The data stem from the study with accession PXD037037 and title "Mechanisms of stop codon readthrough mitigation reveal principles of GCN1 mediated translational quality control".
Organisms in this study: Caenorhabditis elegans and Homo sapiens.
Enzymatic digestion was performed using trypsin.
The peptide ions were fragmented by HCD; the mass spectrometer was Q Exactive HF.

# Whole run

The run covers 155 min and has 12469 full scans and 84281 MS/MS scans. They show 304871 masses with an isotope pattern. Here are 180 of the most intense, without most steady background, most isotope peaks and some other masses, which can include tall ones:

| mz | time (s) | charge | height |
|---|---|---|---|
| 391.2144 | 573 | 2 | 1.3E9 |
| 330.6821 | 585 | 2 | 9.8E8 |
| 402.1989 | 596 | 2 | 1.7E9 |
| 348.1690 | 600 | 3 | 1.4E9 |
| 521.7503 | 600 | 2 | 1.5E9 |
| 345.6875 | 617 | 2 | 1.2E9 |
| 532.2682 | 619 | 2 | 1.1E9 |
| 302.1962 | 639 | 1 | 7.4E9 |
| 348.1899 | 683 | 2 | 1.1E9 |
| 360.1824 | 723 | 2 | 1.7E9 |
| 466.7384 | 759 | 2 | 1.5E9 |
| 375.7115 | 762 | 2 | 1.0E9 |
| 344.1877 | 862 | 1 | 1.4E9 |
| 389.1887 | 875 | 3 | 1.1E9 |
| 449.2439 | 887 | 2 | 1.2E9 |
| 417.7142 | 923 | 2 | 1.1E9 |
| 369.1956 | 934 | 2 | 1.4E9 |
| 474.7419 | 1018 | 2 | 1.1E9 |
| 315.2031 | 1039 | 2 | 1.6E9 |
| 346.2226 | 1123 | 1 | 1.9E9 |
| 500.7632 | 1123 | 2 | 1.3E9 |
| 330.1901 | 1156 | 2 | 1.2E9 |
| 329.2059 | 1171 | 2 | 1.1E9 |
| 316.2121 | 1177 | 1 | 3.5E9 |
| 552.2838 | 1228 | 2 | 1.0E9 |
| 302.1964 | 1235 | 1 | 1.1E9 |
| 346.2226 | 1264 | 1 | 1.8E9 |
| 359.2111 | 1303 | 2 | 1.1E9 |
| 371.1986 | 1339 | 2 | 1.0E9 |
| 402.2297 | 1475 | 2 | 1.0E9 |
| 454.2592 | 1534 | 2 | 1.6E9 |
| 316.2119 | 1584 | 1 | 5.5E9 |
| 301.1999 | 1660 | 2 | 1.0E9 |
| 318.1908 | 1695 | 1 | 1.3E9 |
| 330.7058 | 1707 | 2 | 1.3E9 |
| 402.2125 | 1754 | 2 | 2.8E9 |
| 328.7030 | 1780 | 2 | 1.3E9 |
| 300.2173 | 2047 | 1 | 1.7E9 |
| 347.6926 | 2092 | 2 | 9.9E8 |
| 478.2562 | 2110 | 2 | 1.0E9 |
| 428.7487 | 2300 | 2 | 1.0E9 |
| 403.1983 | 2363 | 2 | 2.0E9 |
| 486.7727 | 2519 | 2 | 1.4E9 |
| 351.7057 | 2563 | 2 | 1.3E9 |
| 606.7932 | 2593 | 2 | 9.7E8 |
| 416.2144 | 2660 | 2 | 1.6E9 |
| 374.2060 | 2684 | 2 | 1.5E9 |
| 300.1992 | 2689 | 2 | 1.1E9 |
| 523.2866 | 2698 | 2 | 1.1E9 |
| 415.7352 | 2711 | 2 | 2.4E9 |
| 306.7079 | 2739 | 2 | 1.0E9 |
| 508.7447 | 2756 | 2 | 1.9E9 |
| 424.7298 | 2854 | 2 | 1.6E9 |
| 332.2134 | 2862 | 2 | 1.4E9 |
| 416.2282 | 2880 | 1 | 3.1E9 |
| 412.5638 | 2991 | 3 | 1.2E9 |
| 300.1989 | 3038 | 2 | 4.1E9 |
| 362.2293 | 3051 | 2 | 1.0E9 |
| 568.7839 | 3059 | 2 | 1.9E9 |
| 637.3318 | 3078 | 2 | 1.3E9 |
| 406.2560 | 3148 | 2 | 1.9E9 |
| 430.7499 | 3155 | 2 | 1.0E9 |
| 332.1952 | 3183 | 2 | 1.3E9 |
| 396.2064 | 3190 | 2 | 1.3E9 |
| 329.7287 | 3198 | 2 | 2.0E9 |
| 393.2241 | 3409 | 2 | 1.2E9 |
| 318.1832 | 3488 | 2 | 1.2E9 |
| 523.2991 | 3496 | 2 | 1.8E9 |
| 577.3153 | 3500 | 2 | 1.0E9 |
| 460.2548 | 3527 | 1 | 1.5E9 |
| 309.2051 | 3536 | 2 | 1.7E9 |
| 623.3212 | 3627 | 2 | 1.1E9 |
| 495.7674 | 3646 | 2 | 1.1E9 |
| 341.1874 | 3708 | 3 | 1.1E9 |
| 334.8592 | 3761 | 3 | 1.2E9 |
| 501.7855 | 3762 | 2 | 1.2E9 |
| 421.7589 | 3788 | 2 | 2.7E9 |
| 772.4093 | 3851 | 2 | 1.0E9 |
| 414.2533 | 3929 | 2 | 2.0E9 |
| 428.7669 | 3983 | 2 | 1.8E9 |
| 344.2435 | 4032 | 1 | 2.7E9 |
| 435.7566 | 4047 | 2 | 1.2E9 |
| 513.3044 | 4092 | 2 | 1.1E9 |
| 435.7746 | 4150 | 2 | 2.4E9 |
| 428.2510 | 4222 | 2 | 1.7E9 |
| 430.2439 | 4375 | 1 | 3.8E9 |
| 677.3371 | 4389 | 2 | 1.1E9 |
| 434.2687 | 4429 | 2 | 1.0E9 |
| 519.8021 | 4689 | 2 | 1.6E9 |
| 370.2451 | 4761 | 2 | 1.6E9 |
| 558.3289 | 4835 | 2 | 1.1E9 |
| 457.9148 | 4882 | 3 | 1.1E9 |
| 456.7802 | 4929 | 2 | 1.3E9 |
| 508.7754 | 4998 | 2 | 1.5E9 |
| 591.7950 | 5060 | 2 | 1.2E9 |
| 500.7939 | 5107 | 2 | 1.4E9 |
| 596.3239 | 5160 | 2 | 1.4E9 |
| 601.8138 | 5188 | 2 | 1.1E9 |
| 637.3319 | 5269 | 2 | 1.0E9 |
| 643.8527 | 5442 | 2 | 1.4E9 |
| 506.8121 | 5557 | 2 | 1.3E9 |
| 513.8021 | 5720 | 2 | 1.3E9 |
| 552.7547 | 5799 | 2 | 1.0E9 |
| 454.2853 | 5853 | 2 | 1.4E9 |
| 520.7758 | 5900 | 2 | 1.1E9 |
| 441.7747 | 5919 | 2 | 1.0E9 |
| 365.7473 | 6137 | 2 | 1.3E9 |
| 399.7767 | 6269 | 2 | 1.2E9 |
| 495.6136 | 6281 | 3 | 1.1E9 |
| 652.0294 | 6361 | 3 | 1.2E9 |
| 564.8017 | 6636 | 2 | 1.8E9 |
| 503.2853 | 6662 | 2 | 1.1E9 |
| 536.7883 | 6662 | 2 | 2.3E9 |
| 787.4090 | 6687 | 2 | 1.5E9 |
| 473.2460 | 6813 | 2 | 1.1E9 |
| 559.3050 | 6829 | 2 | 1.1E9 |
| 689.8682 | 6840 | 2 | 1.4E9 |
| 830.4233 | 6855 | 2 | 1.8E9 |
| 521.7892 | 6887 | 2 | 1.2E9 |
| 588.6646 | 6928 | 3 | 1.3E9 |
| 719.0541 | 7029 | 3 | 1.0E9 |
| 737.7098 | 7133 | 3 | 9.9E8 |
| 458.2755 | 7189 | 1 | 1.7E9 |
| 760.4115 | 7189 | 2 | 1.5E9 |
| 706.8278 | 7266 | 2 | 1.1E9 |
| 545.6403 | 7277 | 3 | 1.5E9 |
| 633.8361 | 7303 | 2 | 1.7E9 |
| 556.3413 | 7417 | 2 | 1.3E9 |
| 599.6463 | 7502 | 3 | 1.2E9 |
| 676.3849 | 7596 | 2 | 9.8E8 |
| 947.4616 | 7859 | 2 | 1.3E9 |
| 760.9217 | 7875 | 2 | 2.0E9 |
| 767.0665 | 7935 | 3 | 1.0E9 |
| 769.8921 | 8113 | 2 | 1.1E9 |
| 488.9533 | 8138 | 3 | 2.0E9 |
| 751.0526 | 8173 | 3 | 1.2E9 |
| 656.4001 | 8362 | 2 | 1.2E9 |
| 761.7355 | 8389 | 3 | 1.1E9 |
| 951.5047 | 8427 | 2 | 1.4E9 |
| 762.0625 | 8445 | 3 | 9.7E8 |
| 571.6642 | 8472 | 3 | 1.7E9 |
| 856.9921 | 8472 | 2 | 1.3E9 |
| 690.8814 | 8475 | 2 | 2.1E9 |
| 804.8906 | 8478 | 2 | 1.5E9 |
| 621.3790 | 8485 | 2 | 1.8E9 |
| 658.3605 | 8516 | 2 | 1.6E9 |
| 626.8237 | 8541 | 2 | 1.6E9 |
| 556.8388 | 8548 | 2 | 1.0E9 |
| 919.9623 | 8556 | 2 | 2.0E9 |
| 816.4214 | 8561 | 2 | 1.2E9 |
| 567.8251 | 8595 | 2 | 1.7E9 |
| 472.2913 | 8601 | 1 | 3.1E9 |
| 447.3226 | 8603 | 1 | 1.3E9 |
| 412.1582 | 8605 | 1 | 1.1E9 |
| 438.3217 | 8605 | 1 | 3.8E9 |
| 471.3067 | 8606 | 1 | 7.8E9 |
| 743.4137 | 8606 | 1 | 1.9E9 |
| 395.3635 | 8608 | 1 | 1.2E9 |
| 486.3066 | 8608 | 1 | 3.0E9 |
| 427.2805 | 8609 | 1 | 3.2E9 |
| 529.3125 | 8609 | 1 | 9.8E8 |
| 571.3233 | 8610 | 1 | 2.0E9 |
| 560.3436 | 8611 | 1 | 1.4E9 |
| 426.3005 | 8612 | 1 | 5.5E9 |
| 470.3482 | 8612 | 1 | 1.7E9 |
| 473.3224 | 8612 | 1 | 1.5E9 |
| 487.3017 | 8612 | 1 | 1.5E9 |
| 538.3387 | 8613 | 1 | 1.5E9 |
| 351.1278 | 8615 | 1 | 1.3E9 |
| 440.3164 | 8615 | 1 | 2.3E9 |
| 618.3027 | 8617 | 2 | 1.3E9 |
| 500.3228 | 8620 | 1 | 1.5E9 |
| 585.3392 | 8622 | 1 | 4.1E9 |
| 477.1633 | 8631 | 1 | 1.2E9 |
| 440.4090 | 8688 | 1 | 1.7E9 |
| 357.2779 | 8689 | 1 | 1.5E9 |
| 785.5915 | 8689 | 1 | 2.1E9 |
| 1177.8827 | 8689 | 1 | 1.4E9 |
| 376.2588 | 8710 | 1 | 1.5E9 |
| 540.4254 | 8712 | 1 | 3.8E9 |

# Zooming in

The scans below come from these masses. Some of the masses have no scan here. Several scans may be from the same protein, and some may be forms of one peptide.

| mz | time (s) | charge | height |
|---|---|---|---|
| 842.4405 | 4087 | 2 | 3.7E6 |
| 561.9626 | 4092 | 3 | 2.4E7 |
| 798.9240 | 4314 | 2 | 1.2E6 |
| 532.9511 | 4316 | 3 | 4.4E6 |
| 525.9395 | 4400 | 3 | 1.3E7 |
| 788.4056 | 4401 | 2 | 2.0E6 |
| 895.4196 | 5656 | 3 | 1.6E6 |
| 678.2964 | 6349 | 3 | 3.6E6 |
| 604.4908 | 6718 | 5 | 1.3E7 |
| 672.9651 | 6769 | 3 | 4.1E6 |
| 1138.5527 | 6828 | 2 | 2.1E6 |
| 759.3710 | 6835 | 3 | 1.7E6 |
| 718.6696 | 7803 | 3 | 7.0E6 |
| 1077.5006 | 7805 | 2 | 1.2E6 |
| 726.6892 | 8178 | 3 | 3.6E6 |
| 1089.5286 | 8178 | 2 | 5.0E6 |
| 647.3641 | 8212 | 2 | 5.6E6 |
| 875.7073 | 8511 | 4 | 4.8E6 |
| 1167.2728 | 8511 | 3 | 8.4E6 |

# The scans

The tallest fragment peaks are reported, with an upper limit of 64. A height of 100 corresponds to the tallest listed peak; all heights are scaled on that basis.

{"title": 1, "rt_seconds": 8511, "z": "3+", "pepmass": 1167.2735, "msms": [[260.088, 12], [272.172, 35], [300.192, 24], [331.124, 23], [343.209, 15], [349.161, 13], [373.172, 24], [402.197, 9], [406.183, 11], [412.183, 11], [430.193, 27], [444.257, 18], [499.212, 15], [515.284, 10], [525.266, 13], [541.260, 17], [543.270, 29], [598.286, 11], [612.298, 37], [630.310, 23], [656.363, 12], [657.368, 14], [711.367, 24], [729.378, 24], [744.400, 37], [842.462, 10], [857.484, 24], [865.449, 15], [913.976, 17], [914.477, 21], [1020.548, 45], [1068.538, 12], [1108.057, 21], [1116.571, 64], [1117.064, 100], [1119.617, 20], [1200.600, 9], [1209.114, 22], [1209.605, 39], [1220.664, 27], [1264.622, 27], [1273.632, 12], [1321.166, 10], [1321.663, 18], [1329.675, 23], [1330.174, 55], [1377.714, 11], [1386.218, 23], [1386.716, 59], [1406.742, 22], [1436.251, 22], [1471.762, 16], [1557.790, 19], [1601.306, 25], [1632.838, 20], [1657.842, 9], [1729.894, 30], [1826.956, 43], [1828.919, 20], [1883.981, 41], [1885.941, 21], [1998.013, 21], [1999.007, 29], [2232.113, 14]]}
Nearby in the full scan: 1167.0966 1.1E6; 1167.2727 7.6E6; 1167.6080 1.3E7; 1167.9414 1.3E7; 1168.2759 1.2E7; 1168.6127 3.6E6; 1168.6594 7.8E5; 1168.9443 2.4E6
Best match: SVLSGDAVILQGQPHNGPPPEWTVYLSNVTAPR 99%
Annotated peaks: 260.09 (internal-SGD) | 272.17 (y2) | 300.19 (b3) | 331.12 (internal-SGDA) | 343.21 (y3) | 349.16 (internal-PHN) | 373.17 (internal-LSGD) | 402.20 (internal-SNVT) | 406.18 (internal-PHNG) | 444.26 (y4) | 541.26 (b6-H2O) | 612.30 (b7-H2O) | 630.31 (b7) | 657.37 (y6) | 711.37 (b8-H2O) | 729.38 (b8) | 744.40 (y7) | 842.46 (b9) | 857.48 (y8) | 865.45 (y15(2+)) | 913.98 (y16(2+)) | 914.48 (y16(2+) iso1) | 1020.55 (y9) | 1108.06 (y20-NH3(2+)) | 1116.57 (y20(2+)) | 1117.06 (y20(2+) iso1) | 1119.62 (y10) | 1200.60 (y22-NH3(2+)) | 1209.11 (y22(2+)) | 1209.61 (y22(2+) iso1) | 1220.66 (y11) | 1264.62 (y23-NH3(2+)) | 1321.17 (y24-NH3(2+)) | 1321.66 (y24-NH3(2+) iso1) | 1329.68 (y24(2+)) | 1330.17 (y24(2+) iso1) | 1377.71 (y25-NH3(2+)) | 1386.22 (y25(2+)) | 1386.72 (y25(2+) iso1) | 1406.74 (y12) | 1632.84 (y14) | 1729.89 (y15) | 1826.96 (y16) | 1883.98 (y17) | 1998.01 (y18) | 1999.01 (y18 iso1) | 2232.11 (y20)

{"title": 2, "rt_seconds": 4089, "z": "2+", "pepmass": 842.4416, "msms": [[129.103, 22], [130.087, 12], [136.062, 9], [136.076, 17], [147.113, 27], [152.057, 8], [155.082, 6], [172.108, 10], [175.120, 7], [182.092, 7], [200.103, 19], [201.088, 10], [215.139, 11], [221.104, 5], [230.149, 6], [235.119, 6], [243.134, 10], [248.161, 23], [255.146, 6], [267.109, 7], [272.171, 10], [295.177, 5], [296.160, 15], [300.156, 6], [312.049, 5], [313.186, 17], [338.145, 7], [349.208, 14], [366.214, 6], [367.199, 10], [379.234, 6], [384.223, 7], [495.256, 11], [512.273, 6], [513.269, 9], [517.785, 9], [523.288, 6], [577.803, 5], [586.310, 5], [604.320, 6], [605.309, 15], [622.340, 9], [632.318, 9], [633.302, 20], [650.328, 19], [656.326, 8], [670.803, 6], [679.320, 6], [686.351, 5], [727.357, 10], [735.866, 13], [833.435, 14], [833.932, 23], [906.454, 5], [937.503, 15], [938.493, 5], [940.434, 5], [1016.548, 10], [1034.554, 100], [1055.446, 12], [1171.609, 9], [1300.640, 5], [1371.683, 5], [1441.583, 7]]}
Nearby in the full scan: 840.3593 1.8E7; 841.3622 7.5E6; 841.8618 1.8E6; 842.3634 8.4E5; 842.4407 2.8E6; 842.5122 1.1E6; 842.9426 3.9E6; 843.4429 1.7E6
Best match: QALAEHPPLAGSYTTK 99%
Annotated peaks: 129.10 (y1-H2O) | 130.09 (y1-NH3) | 136.08 (imm Y) | 147.11 (y1) | 172.11 (a2) | 182.09 (b2-H2O) | 200.10 (b2) | 201.09 (internal-AE) | 230.15 (y2-H2O) | 235.12 (internal-HP) | 248.16 (y2) | 267.11 (internal-EH) | 295.18 (b3-H2O) | 296.16 (b3-NH3) | 313.19 (b3) | 338.15 (internal-AEH) | 349.21 (y3) | 366.21 (b4-H2O) | 367.20 (b4-NH3) | 379.23 (internal-PPLA) | 384.22 (b4) | 495.26 (b5-H2O) | 512.27 (y4) | 513.27 (b5) | 517.79 (y10(2+)) | 523.29 (internal-PPLAGS) | 577.80 (b12-H2O(2+)) | 586.31 (y11(2+)) | 632.32 (b6-H2O) | 633.30 (b6-NH3) | 650.33 (b6) | 656.33 (y6) | 686.35 (y13(2+)) | 727.36 (y7) | 833.44 (p-H2O(2+)) | 833.93 (p-NH3(2+)) | 937.50 (y9) | 1016.55 (y10-H2O) | 1034.55 (y10) | 1171.61 (y11) | 1300.64 (y12) | 1371.68 (y13)

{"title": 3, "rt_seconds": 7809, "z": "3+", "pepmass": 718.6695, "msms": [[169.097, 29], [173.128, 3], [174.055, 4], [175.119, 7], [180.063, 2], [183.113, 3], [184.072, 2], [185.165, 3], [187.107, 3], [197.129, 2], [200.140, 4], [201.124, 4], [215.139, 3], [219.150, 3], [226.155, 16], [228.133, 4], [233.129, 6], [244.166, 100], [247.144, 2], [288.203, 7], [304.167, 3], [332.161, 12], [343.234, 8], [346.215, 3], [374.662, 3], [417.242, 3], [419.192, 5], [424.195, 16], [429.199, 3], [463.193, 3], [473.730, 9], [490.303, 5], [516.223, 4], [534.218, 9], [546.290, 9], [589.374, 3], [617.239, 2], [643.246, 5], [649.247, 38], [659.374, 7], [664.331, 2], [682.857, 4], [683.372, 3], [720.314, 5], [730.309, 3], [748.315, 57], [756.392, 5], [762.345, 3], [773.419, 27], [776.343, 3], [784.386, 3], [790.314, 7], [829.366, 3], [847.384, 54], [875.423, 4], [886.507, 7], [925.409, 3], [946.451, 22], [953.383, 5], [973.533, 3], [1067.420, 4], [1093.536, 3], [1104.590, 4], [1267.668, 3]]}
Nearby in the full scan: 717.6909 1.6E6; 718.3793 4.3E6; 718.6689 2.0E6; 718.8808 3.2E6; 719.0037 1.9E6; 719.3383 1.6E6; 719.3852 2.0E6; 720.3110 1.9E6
Best match: AGFDHDFYNNSINIEELR 99%
Annotated peaks: 175.12 (y1) | 288.20 (y2) | 417.24 (y3) | 534.22 (b9(2+)) | 546.29 (y4) | 643.25 (b6) | 659.37 (y5) | 682.86 (y11(2+)) | 748.32 (b13(2+)) | 756.39 (y12(2+)) | 773.42 (y6) | 790.31 (b7) | 886.51 (y7) | 953.38 (b8) | 973.53 (y8) | 1067.42 (b9)

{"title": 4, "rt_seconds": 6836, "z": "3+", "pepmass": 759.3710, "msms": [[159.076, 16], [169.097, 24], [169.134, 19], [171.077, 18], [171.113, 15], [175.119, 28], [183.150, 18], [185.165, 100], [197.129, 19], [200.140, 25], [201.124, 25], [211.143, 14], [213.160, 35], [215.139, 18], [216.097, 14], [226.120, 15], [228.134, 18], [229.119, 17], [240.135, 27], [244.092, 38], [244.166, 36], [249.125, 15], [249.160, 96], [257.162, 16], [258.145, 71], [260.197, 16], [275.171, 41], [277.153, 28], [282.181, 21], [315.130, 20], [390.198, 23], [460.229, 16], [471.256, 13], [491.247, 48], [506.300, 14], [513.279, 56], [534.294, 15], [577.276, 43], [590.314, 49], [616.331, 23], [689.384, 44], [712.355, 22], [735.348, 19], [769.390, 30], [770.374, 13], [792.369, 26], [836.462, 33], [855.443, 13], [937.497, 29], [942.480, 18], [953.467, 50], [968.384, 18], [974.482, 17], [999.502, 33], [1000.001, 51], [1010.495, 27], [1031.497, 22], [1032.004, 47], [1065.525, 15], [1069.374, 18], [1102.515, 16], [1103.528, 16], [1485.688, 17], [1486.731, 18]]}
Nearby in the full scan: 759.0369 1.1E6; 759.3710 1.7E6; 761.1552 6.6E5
Best match: YITGVMSTNDQQTFVVTDQK with an M+1 precursor 90%
Annotated peaks: 249.16 (a2) | 257.16 (y2-H2O) | 258.15 (y2-NH3) | 275.17 (y2) | 277.15 (b2) | 390.20 (y3) | 491.25 (y4) | 506.30 (a5) | 534.29 (b5) | 590.31 (y5) | 689.38 (y6) | 836.46 (y7) | 937.50 (y8)

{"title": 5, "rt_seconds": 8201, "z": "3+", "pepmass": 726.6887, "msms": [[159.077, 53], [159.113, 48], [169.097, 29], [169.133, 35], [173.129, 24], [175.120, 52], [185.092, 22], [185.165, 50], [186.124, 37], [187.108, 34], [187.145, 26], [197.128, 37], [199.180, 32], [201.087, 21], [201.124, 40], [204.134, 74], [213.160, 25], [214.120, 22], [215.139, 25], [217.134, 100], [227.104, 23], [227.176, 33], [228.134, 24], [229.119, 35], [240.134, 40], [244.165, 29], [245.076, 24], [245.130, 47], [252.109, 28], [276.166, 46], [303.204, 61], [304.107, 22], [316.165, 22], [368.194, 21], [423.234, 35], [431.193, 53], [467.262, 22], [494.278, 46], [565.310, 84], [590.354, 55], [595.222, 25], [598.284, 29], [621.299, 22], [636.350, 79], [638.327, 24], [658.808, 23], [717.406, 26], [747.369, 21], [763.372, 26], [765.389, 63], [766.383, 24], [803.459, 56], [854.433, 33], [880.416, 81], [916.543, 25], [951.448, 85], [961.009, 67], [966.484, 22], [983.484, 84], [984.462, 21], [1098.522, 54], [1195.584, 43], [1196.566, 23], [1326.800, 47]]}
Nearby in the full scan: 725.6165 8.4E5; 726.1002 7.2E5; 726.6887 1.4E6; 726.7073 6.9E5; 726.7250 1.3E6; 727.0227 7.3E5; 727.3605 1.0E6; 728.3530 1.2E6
Best match: VGPGGVSTGAAEPFADEAAAFTR 99%
Annotated peaks: 175.12 (y1) | 214.12 (internal-GGV) | 276.17 (y2) | 316.17 (internal-PFA) | 368.19 (b5) | 423.23 (y3) | 431.19 (internal-PFAD) | 467.26 (b6) | 494.28 (y4) | 565.31 (y5) | 598.28 (y11(2+)) | 636.35 (y6) | 747.37 (y7-H2O) | 765.39 (y7) | 854.43 (b11) | 880.42 (y8) | 951.45 (y9) | 983.48 (b12) | 1098.52 (y10) | 1195.58 (y11)

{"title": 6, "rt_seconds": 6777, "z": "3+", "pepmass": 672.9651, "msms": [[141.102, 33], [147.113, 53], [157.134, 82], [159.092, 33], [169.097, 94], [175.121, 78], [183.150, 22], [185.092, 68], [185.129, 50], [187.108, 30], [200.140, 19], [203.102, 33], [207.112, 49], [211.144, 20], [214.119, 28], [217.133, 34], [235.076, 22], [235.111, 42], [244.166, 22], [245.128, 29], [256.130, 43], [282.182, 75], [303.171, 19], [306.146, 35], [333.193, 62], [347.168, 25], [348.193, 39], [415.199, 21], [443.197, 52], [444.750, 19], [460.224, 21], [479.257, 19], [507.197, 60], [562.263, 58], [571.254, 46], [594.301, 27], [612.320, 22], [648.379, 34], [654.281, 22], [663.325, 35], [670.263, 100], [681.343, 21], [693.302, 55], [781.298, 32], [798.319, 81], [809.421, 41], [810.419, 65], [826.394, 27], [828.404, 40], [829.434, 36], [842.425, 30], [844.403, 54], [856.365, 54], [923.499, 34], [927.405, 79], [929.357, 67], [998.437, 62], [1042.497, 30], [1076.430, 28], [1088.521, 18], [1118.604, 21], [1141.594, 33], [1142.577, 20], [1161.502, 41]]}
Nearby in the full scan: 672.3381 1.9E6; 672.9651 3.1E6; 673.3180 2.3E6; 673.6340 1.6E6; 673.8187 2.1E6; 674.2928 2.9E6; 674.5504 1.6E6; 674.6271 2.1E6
Best match: MTPHTIYPFMQYC(+57.02)GDR 99%
Annotated peaks: 175.12 (y1) | 347.17 (y3) | 507.20 (y4) | 663.33 (b6-H2O) | 670.26 (y5) | 681.34 (b6) | 781.30 (y6-NH3) | 798.32 (y6) | 826.39 (b7-H2O) | 844.40 (b7) | 929.36 (y7) | 1076.43 (y8) | 1088.52 (b9)

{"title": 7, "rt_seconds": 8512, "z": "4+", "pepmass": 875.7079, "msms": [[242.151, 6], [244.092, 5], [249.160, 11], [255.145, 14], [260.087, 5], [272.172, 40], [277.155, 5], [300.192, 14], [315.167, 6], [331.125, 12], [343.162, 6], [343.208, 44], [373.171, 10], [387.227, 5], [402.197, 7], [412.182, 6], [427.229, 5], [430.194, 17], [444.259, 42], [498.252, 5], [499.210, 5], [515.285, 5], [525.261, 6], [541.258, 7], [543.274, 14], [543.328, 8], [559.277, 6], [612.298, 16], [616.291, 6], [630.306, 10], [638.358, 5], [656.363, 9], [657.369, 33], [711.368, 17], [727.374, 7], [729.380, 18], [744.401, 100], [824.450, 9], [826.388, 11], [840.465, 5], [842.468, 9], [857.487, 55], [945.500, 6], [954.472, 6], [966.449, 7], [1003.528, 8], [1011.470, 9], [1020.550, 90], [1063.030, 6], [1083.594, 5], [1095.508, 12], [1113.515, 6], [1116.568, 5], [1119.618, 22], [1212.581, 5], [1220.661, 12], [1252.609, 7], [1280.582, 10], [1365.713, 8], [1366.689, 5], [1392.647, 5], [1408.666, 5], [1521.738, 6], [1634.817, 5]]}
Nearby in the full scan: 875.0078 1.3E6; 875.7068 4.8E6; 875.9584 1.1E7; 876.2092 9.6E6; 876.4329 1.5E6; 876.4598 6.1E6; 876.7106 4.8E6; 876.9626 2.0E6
The same neutral mass as scan 1, at another charge and at about the same time. Recurring here: that scan's y4, y6, y7, y8, y9, y10, y11 and y20(2+).
Best match: SVLSGDAVILQGQPHNGPPPEWTVYLSNVTAPR 99%
Annotated peaks: 242.15 (internal-LQ) | 244.09 (internal-GDA) | 249.16 (internal-YL-CO) | 255.15 (y2-NH3) | 260.09 (internal-SGD) | 272.17 (y2) | 277.16 (internal-YL) | 300.19 (b3) | 315.17 (internal-LSN) | 331.13 (internal-SGDA) | 343.16 (internal-GDAV) | 343.21 (y3) | 373.17 (internal-LSGD) | 387.23 (b4) | 402.20 (internal-SNVT) | 427.23 (y4-NH3) | 444.26 (y4) | 541.26 (b6-H2O) | 543.33 (y5) | 559.28 (b6) | 612.30 (b7-H2O) | 630.31 (b7) | 657.37 (y6) | 711.37 (b8-H2O) | 727.37 (y7-NH3) | 729.38 (b8) | 744.40 (y7) | 824.45 (b9-H2O) | 840.47 (y8-NH3) | 842.47 (b9) | 857.49 (y8) | 1003.53 (y9-NH3) | 1020.55 (y9) | 1083.59 (b11) | 1116.57 (y20(2+)) | 1119.62 (y10) | 1220.66 (y11) | 1365.71 (b14)

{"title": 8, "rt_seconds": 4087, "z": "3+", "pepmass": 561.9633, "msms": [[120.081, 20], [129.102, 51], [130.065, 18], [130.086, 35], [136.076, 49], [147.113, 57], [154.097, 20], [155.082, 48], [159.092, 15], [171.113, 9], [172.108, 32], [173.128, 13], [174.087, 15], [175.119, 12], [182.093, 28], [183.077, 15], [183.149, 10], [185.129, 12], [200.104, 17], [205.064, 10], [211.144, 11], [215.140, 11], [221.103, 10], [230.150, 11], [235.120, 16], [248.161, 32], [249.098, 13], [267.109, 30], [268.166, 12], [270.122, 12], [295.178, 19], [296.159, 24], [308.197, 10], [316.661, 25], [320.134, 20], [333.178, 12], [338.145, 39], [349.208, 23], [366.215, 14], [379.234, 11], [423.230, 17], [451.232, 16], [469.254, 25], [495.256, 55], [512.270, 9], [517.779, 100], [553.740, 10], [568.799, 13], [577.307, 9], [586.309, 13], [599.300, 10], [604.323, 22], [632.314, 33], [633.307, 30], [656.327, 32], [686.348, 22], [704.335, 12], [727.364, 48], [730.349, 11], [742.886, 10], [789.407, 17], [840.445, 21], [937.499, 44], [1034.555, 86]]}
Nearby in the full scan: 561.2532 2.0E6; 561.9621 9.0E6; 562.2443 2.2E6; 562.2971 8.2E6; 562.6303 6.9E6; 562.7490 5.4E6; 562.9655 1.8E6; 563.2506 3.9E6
Same neutral mass as scan 2, in a different charge state and at about the same time. The peaks in common include scan 2's y4, y6, y7, y9, y10, y10(2+), y11(2+) and y13(2+).
Best match: QALAEHPPLAGSYTTK 99%
Annotated peaks: 129.10 (y1-H2O) | 130.09 (y1-NH3) | 136.08 (imm Y) | 147.11 (y1) | 172.11 (a2) | 182.09 (b2-H2O) | 183.08 (b2-NH3) | 183.15 (internal-PL-CO) | 185.13 (internal-AL) | 200.10 (b2) | 211.14 (internal-PL) | 230.15 (y2-H2O) | 235.12 (internal-HP) | 248.16 (y2) | 249.10 (internal-EH-H2O) | 267.11 (internal-EH) | 295.18 (b3-H2O) | 296.16 (b3-NH3) | 308.20 (internal-PPL) | 316.66 (b6-H2O(2+)) | 320.13 (internal-AEH-H2O) | 338.15 (internal-AEH) | 349.21 (y3) | 366.22 (b4-H2O) | 379.23 (internal-PPLA) | 451.23 (internal-LAEH) | 469.25 (y9(2+)) | 495.26 (b5-H2O) | 512.27 (y4) | 517.78 (y10(2+)) | 577.31 (y11-H2O(2+)) | 586.31 (y11(2+)) | 599.30 (y5) | 632.31 (b6-H2O) | 656.33 (y6) | 686.35 (y13(2+)) | 727.36 (y7) | 730.35 (b7-NH3) | 742.89 (y14(2+)) | 840.45 (y8) | 937.50 (y9) | 1034.56 (y10)

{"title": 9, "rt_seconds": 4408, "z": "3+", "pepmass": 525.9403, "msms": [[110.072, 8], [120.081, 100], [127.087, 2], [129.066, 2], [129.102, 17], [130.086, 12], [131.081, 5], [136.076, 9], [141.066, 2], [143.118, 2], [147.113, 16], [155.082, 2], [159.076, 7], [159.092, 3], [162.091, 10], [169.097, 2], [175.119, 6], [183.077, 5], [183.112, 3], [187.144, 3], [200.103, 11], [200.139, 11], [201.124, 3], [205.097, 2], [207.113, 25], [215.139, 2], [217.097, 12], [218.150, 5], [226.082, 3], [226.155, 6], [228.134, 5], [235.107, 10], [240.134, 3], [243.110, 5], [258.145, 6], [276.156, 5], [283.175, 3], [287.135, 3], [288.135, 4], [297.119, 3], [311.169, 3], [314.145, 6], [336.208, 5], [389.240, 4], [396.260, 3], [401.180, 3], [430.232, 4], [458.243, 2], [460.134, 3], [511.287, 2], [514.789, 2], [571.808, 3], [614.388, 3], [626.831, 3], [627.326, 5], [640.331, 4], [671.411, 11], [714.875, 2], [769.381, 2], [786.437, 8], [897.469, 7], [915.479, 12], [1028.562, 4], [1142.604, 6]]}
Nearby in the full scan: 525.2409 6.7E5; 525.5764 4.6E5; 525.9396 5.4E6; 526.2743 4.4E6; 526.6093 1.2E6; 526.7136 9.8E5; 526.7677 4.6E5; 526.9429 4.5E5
Best match: FSAQNIEDGPKIEK 99%
Annotated peaks: 120.08 (imm F) | 127.09 (internal-GP-CO) | 129.10 (y1-H2O) | 130.09 (y1-NH3) | 131.08 (internal-SA-CO) | 141.07 (internal-SA-H2O) | 147.11 (y1) | 155.08 (internal-GP) | 159.08 (internal-SA) | 200.10 (internal-AQ) | 200.14 (internal-NI-CO) | 207.11 (a2) | 217.10 (b2-H2O) | 226.16 (internal-PK) | 228.13 (internal-NI) | 235.11 (b2) | 243.11 (internal-QN) | 258.15 (y2-H2O) | 276.16 (y2) | 283.18 (internal-GPK) | 287.14 (internal-SAQ) | 288.14 (b3-H2O) | 314.15 (internal-AQN) | 336.21 (y6(2+)) | 389.24 (y3) | 396.26 (internal-GPKI) | 401.18 (internal-SAQN) | 458.24 (y8(2+)) | 514.79 (y9(2+)) | 571.81 (y10(2+)) | 614.39 (y5) | 626.83 (y11-H2O(2+)) | 627.33 (y11-NH3(2+)) | 671.41 (y6) | 714.88 (y13(2+)) | 786.44 (y7) | 897.47 (y8-H2O) | 915.48 (y8) | 1028.56 (y9) | 1142.60 (y10)

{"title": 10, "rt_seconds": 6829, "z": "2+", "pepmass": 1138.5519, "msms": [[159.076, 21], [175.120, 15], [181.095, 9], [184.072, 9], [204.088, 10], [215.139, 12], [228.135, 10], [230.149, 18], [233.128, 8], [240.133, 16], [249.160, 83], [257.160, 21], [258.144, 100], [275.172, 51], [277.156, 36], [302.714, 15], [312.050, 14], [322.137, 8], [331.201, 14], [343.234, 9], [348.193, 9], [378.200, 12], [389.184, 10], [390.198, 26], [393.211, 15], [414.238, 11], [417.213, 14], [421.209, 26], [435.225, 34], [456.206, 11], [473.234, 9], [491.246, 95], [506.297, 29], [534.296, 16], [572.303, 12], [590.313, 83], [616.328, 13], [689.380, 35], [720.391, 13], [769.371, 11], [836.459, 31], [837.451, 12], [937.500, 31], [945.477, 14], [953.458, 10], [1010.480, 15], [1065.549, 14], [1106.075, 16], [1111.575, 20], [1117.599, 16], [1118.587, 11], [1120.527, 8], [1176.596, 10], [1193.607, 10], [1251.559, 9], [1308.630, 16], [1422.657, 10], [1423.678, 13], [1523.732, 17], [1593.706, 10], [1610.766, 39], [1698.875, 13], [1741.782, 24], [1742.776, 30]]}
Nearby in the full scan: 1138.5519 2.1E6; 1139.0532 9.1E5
Best match: YITGVMSTNDQQTFVVTDQK with an M+1 precursor 99%
Annotated peaks: 159.08 (internal-TG) | 215.14 (internal-IT) | 249.16 (a2) | 257.16 (y2-H2O) | 258.14 (y2-NH3) | 275.17 (y2) | 277.16 (b2) | 348.19 (internal-TFV) | 378.20 (b3) | 389.18 (internal-TGVM) | 390.20 (y3) | 417.21 (b4-H2O) | 435.23 (b4) | 473.23 (y4-H2O) | 491.25 (y4) | 506.30 (a5) | 534.30 (b5) | 572.30 (y5-H2O) | 590.31 (y5) | 689.38 (y6) | 836.46 (y7) | 937.50 (y8) | 1065.55 (y9) | 1176.60 (y10-NH3) | 1193.61 (y10) | 1308.63 (y11) | 1523.73 (y13) | 1610.77 (y14) | 1741.78 (y15) | 1742.78 (y15 iso1)

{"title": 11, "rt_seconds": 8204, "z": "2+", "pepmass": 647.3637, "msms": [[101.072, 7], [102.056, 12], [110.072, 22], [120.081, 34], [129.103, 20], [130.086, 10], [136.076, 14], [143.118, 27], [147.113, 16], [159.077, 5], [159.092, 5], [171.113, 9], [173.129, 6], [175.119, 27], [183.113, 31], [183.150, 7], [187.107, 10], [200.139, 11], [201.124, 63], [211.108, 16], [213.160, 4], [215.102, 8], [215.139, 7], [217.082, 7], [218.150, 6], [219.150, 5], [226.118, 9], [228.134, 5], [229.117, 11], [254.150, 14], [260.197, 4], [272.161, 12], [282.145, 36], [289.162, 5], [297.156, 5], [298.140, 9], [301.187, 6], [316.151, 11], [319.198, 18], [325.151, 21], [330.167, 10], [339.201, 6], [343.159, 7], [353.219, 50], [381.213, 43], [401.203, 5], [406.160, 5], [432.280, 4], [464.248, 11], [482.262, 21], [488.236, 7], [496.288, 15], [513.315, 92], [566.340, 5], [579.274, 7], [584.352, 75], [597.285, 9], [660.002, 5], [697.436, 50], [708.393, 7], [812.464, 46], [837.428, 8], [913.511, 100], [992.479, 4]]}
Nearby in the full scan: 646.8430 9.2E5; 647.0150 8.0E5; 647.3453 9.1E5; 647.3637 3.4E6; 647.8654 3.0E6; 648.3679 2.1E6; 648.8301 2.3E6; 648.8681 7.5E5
Best match: (-17.03)-QVAVTDIAPGALR 99%
Annotated peaks: 101.07 (imm Q) | 143.12 (internal-VA-CO) | 171.11 (internal-VA) | 173.13 (internal-VT-CO) | 175.12 (y1) | 183.11 (a2) | 201.12 (internal-VT) | 211.11 (b2) | 217.08 (internal-TD) | 226.12 (internal-APG) | 229.12 (internal-DI) | 254.15 (a3) | 272.16 (internal-AVT) | 282.15 (b3) | 297.16 (internal-APGA) | 298.14 (internal-VTD-H2O) | 316.15 (internal-VTD) | 330.17 (internal-TDI) | 339.20 (internal-IAPG) | 353.22 (a4) | 381.21 (b4) | 401.20 (internal-TDIA) | 464.25 (b5-H2O) | 482.26 (b5) | 496.29 (y5-NH3) | 513.32 (y5) | 579.27 (b6-H2O) | 584.35 (y6) | 597.29 (b6) | 697.44 (y7) | 812.46 (y8) | 913.51 (y9)

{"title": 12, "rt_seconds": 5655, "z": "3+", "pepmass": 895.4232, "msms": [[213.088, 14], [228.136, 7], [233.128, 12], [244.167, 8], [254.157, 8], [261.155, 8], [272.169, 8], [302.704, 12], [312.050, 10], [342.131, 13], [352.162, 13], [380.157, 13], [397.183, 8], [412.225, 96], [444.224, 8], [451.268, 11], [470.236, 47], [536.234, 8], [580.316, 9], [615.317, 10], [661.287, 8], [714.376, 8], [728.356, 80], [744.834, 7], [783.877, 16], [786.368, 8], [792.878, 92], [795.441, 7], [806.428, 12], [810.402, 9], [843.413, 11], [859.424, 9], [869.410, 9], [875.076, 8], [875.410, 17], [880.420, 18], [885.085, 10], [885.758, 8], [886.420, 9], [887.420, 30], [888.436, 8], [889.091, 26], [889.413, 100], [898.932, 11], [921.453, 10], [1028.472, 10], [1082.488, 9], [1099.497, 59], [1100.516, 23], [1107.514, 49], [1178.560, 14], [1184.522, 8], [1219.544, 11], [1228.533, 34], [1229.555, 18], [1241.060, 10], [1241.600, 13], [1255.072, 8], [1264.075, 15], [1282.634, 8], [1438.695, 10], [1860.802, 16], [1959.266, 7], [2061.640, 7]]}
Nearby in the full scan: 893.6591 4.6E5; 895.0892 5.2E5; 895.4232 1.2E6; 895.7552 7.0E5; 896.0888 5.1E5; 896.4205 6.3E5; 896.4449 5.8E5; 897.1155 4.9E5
Best match: RPTDSASATPDEPYAWDSREYLR with an M+1 precursor 99%
Annotated peaks: 213.09 (internal-PD) | 254.16 (b2) | 342.13 (internal-PDE) | 412.23 (y6(2+)) | 451.27 (y3) | 470.24 (b4) | 580.32 (y4) | 728.36 (y11(2+)) | 744.83 (b14(2+)) | 783.88 (y12-H2O(2+)) | 786.37 (b8) | 792.88 (y12(2+)) | 806.43 (y6-NH3) | 859.42 (a9) | 869.41 (b9-H2O) | 887.42 (b9) | 889.09 (p-H2O(3+)) | 889.41 (p-NH3(3+)) | 898.93 (y14(2+)) | 921.45 (y7-NH3) | 1028.47 (y17(2+)) | 1082.49 (b11-NH3) | 1099.50 (b11) | 1107.51 (y19(2+)) | 1178.56 (y9-NH3) | 1228.53 (b12) | 1255.07 (b22(2+)) | 1264.08 (y22(2+)) | 1438.70 (y11-NH3) | 1860.80 (b17)

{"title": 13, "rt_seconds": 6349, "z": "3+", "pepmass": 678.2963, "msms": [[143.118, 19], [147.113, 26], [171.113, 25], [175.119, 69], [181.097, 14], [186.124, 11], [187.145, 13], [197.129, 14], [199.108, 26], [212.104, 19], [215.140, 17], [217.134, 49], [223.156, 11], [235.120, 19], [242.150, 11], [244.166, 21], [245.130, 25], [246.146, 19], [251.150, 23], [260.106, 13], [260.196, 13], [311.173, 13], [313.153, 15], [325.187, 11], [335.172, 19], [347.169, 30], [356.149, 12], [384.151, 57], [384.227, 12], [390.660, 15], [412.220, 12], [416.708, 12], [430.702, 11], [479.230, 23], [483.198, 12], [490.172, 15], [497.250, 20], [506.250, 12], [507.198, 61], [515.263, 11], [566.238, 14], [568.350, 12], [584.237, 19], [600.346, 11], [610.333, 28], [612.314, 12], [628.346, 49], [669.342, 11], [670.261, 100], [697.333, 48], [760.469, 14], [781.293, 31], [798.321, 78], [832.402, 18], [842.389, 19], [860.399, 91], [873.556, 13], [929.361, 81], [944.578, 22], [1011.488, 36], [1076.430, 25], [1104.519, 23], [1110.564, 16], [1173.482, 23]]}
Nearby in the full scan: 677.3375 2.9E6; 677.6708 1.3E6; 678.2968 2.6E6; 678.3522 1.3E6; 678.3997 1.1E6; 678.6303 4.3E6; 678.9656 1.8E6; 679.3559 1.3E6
Against scan 6, the neutral mass is about 15.99 Da heavier. The peaks in common include scan 6's y1, y3, y4, y5, y6, y7 and y8. Moved by the same mass: scan 6's b6 to 697.33, b7 to 860.40, b9 to 1104.52.
Best match: M(+15.99)TPHTIYPFMQYC(+57.02)GDR 99%
Annotated peaks: 171.11 (internal-TP-CO) | 175.12 (y1) | 181.10 (internal-TP-H2O) | 187.15 (internal-TI-CO) | 197.13 (internal-TI-H2O) | 199.11 (internal-TP) | 215.14 (internal-TI) | 217.13 (internal-PF-CO) | 235.12 (internal-PH) | 245.13 (internal-PF) | 260.11 (internal-MQ) | 347.17 (y3) | 390.66 (y6-H2O(2+)) | 430.70 (b7(2+)) | 479.23 (b8(2+)) | 483.20 (b4) | 490.17 (y4-NH3) | 507.20 (y4) | 515.26 (internal-HTIY) | 566.24 (b5-H2O) | 612.31 (internal-PHTIY) | 669.34 (a6) | 670.26 (y5) | 697.33 (b6) | 781.29 (y6-NH3) | 798.32 (y6) | 832.40 (a7) | 842.39 (b7-H2O) | 860.40 (b7) | 929.36 (y7) | 1076.43 (y8) | 1104.52 (b9) | 1173.48 (y9)

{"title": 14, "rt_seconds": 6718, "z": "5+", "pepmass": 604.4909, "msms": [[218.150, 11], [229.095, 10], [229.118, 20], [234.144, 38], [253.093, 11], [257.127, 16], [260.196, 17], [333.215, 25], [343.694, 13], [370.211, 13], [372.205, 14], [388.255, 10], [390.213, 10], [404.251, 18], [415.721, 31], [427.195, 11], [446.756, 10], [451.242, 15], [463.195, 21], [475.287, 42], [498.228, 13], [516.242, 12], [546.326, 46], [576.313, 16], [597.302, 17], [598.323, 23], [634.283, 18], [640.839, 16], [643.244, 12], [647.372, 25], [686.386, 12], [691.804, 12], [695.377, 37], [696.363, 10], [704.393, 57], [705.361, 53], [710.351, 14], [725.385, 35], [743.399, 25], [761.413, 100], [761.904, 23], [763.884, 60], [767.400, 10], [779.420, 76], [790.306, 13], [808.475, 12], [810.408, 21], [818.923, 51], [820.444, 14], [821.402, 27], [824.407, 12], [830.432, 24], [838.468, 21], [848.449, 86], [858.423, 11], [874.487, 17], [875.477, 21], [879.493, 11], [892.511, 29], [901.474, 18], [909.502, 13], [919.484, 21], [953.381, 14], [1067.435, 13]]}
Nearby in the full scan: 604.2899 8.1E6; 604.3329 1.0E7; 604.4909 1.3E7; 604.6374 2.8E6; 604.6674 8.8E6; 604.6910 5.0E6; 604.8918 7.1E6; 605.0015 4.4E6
Best match: AGFDHDFYNNSINIEELRHNNEGLAK with an M+1 precursor 90%
Annotated peaks: 218.15 (y2) | 388.26 (y4) | 576.31 (y10(2+)) | 640.84 (y11(2+)) | 643.24 (b6) | 696.36 (y12-H2O(2+)) | 705.36 (y12(2+)) | 761.90 (y13(2+)) | 790.31 (b7) | 810.41 (y14-NH3(2+)) | 818.92 (y14(2+)) | 875.48 (y15(2+)) | 953.38 (b8) | 1067.44 (b9)

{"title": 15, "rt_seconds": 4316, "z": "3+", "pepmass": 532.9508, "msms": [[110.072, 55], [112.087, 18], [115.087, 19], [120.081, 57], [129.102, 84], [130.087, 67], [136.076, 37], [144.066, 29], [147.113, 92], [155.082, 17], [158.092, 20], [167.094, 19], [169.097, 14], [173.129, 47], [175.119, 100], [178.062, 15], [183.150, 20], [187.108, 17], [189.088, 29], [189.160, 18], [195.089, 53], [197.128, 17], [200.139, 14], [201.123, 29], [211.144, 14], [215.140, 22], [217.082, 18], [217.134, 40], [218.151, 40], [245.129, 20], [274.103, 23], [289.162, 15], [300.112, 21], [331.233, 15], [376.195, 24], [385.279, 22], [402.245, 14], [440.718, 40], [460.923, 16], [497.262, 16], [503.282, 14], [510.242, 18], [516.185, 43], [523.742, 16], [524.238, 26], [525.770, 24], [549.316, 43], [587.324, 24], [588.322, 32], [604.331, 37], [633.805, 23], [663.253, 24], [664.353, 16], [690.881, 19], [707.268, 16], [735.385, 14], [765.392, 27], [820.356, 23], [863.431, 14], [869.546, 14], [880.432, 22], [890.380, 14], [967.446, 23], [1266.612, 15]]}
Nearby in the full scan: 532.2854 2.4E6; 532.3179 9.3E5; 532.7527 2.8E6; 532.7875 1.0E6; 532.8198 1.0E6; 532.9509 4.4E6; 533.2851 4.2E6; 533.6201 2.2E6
Best match: DTHRIQEITGDLAK 99%
Annotated peaks: 110.07 (imm H) | 112.09 (imm R-NH3) | 129.10 (y1-H2O) | 130.09 (y1-NH3) | 147.11 (y1) | 189.09 (a2) | 200.14 (y2-H2O) | 201.12 (y2-NH3) | 217.08 (b2) | 218.15 (y2) | 274.10 (internal-TGD) | 331.23 (y3) | 376.20 (b6(2+)) | 440.72 (b7(2+)) | 460.92 (y12(3+)) | 497.26 (b8(2+)) | 503.28 (y5) | 510.24 (b4) | 604.33 (y6) | 633.81 (b11(2+)) | 690.88 (y12(2+)) | 880.43 (b7) | 1266.61 (b11)

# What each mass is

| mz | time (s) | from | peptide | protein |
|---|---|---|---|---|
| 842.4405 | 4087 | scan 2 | QALAEHPPLAGSYTTK | tsn-1 |
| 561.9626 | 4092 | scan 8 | QALAEHPPLAGSYTTK | tsn-1 |
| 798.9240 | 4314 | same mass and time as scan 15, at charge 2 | DTHRIQEITGDLAK | tsn-1 |
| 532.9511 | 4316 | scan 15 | DTHRIQEITGDLAK | tsn-1 |
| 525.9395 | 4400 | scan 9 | FSAQNIEDGPKIEK | tsn-1 |
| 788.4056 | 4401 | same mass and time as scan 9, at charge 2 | FSAQNIEDGPKIEK | tsn-1 |
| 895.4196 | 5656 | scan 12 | RPTDSASATPDEPYAWDSREYLR with an M+1 precursor | tsn-1 |
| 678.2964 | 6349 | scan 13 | M(+15.99)TPHTIYPFMQYC(+57.02)GDR | eelo-2 |
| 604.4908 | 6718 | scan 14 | AGFDHDFYNNSINIEELRHNNEGLAK with an M+1 precursor | eelo-2 |
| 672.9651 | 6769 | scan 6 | MTPHTIYPFMQYC(+57.02)GDR | eelo-2 |
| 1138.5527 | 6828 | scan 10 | YITGVMSTNDQQTFVVTDQK with an M+1 precursor | eelo-2 |
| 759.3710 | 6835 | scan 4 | YITGVMSTNDQQTFVVTDQK with an M+1 precursor | eelo-2 |
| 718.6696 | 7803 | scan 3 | AGFDHDFYNNSINIEELR | eelo-2 |
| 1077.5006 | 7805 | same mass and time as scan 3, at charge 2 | AGFDHDFYNNSINIEELR | eelo-2 |
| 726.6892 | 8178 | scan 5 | VGPGGVSTGAAEPFADEAAAFTR | tsn-1 |
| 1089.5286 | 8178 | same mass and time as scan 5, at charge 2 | VGPGGVSTGAAEPFADEAAAFTR | tsn-1 |
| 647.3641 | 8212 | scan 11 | (-17.03)-QVAVTDIAPGALR | tsn-1 |
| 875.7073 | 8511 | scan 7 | SVLSGDAVILQGQPHNGPPPEWTVYLSNVTAPR | tsn-1 |
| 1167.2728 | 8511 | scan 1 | SVLSGDAVILQGQPHNGPPPEWTVYLSNVTAPR | tsn-1 |

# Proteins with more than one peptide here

- Scans 1, 2, 5, 7, 8, 9, 11, 12 and 15: 7 peptides of Staphylococcal nuclease domain-containing protein 1 (tsn-1, Q19328). These scans cover residues 30-62, 66-88, 499-512, 565-587, 694-720 and 727-742 of its 914 residues.
- Scans 3, 4, 6, 10, 13 and 14: 4 peptides of Peptidase M3A/M3B catalytic domain-containing protein (eelo-2, O62512). These scans cover residues 242-261, 290-305 and 319-344 of its 772 residues.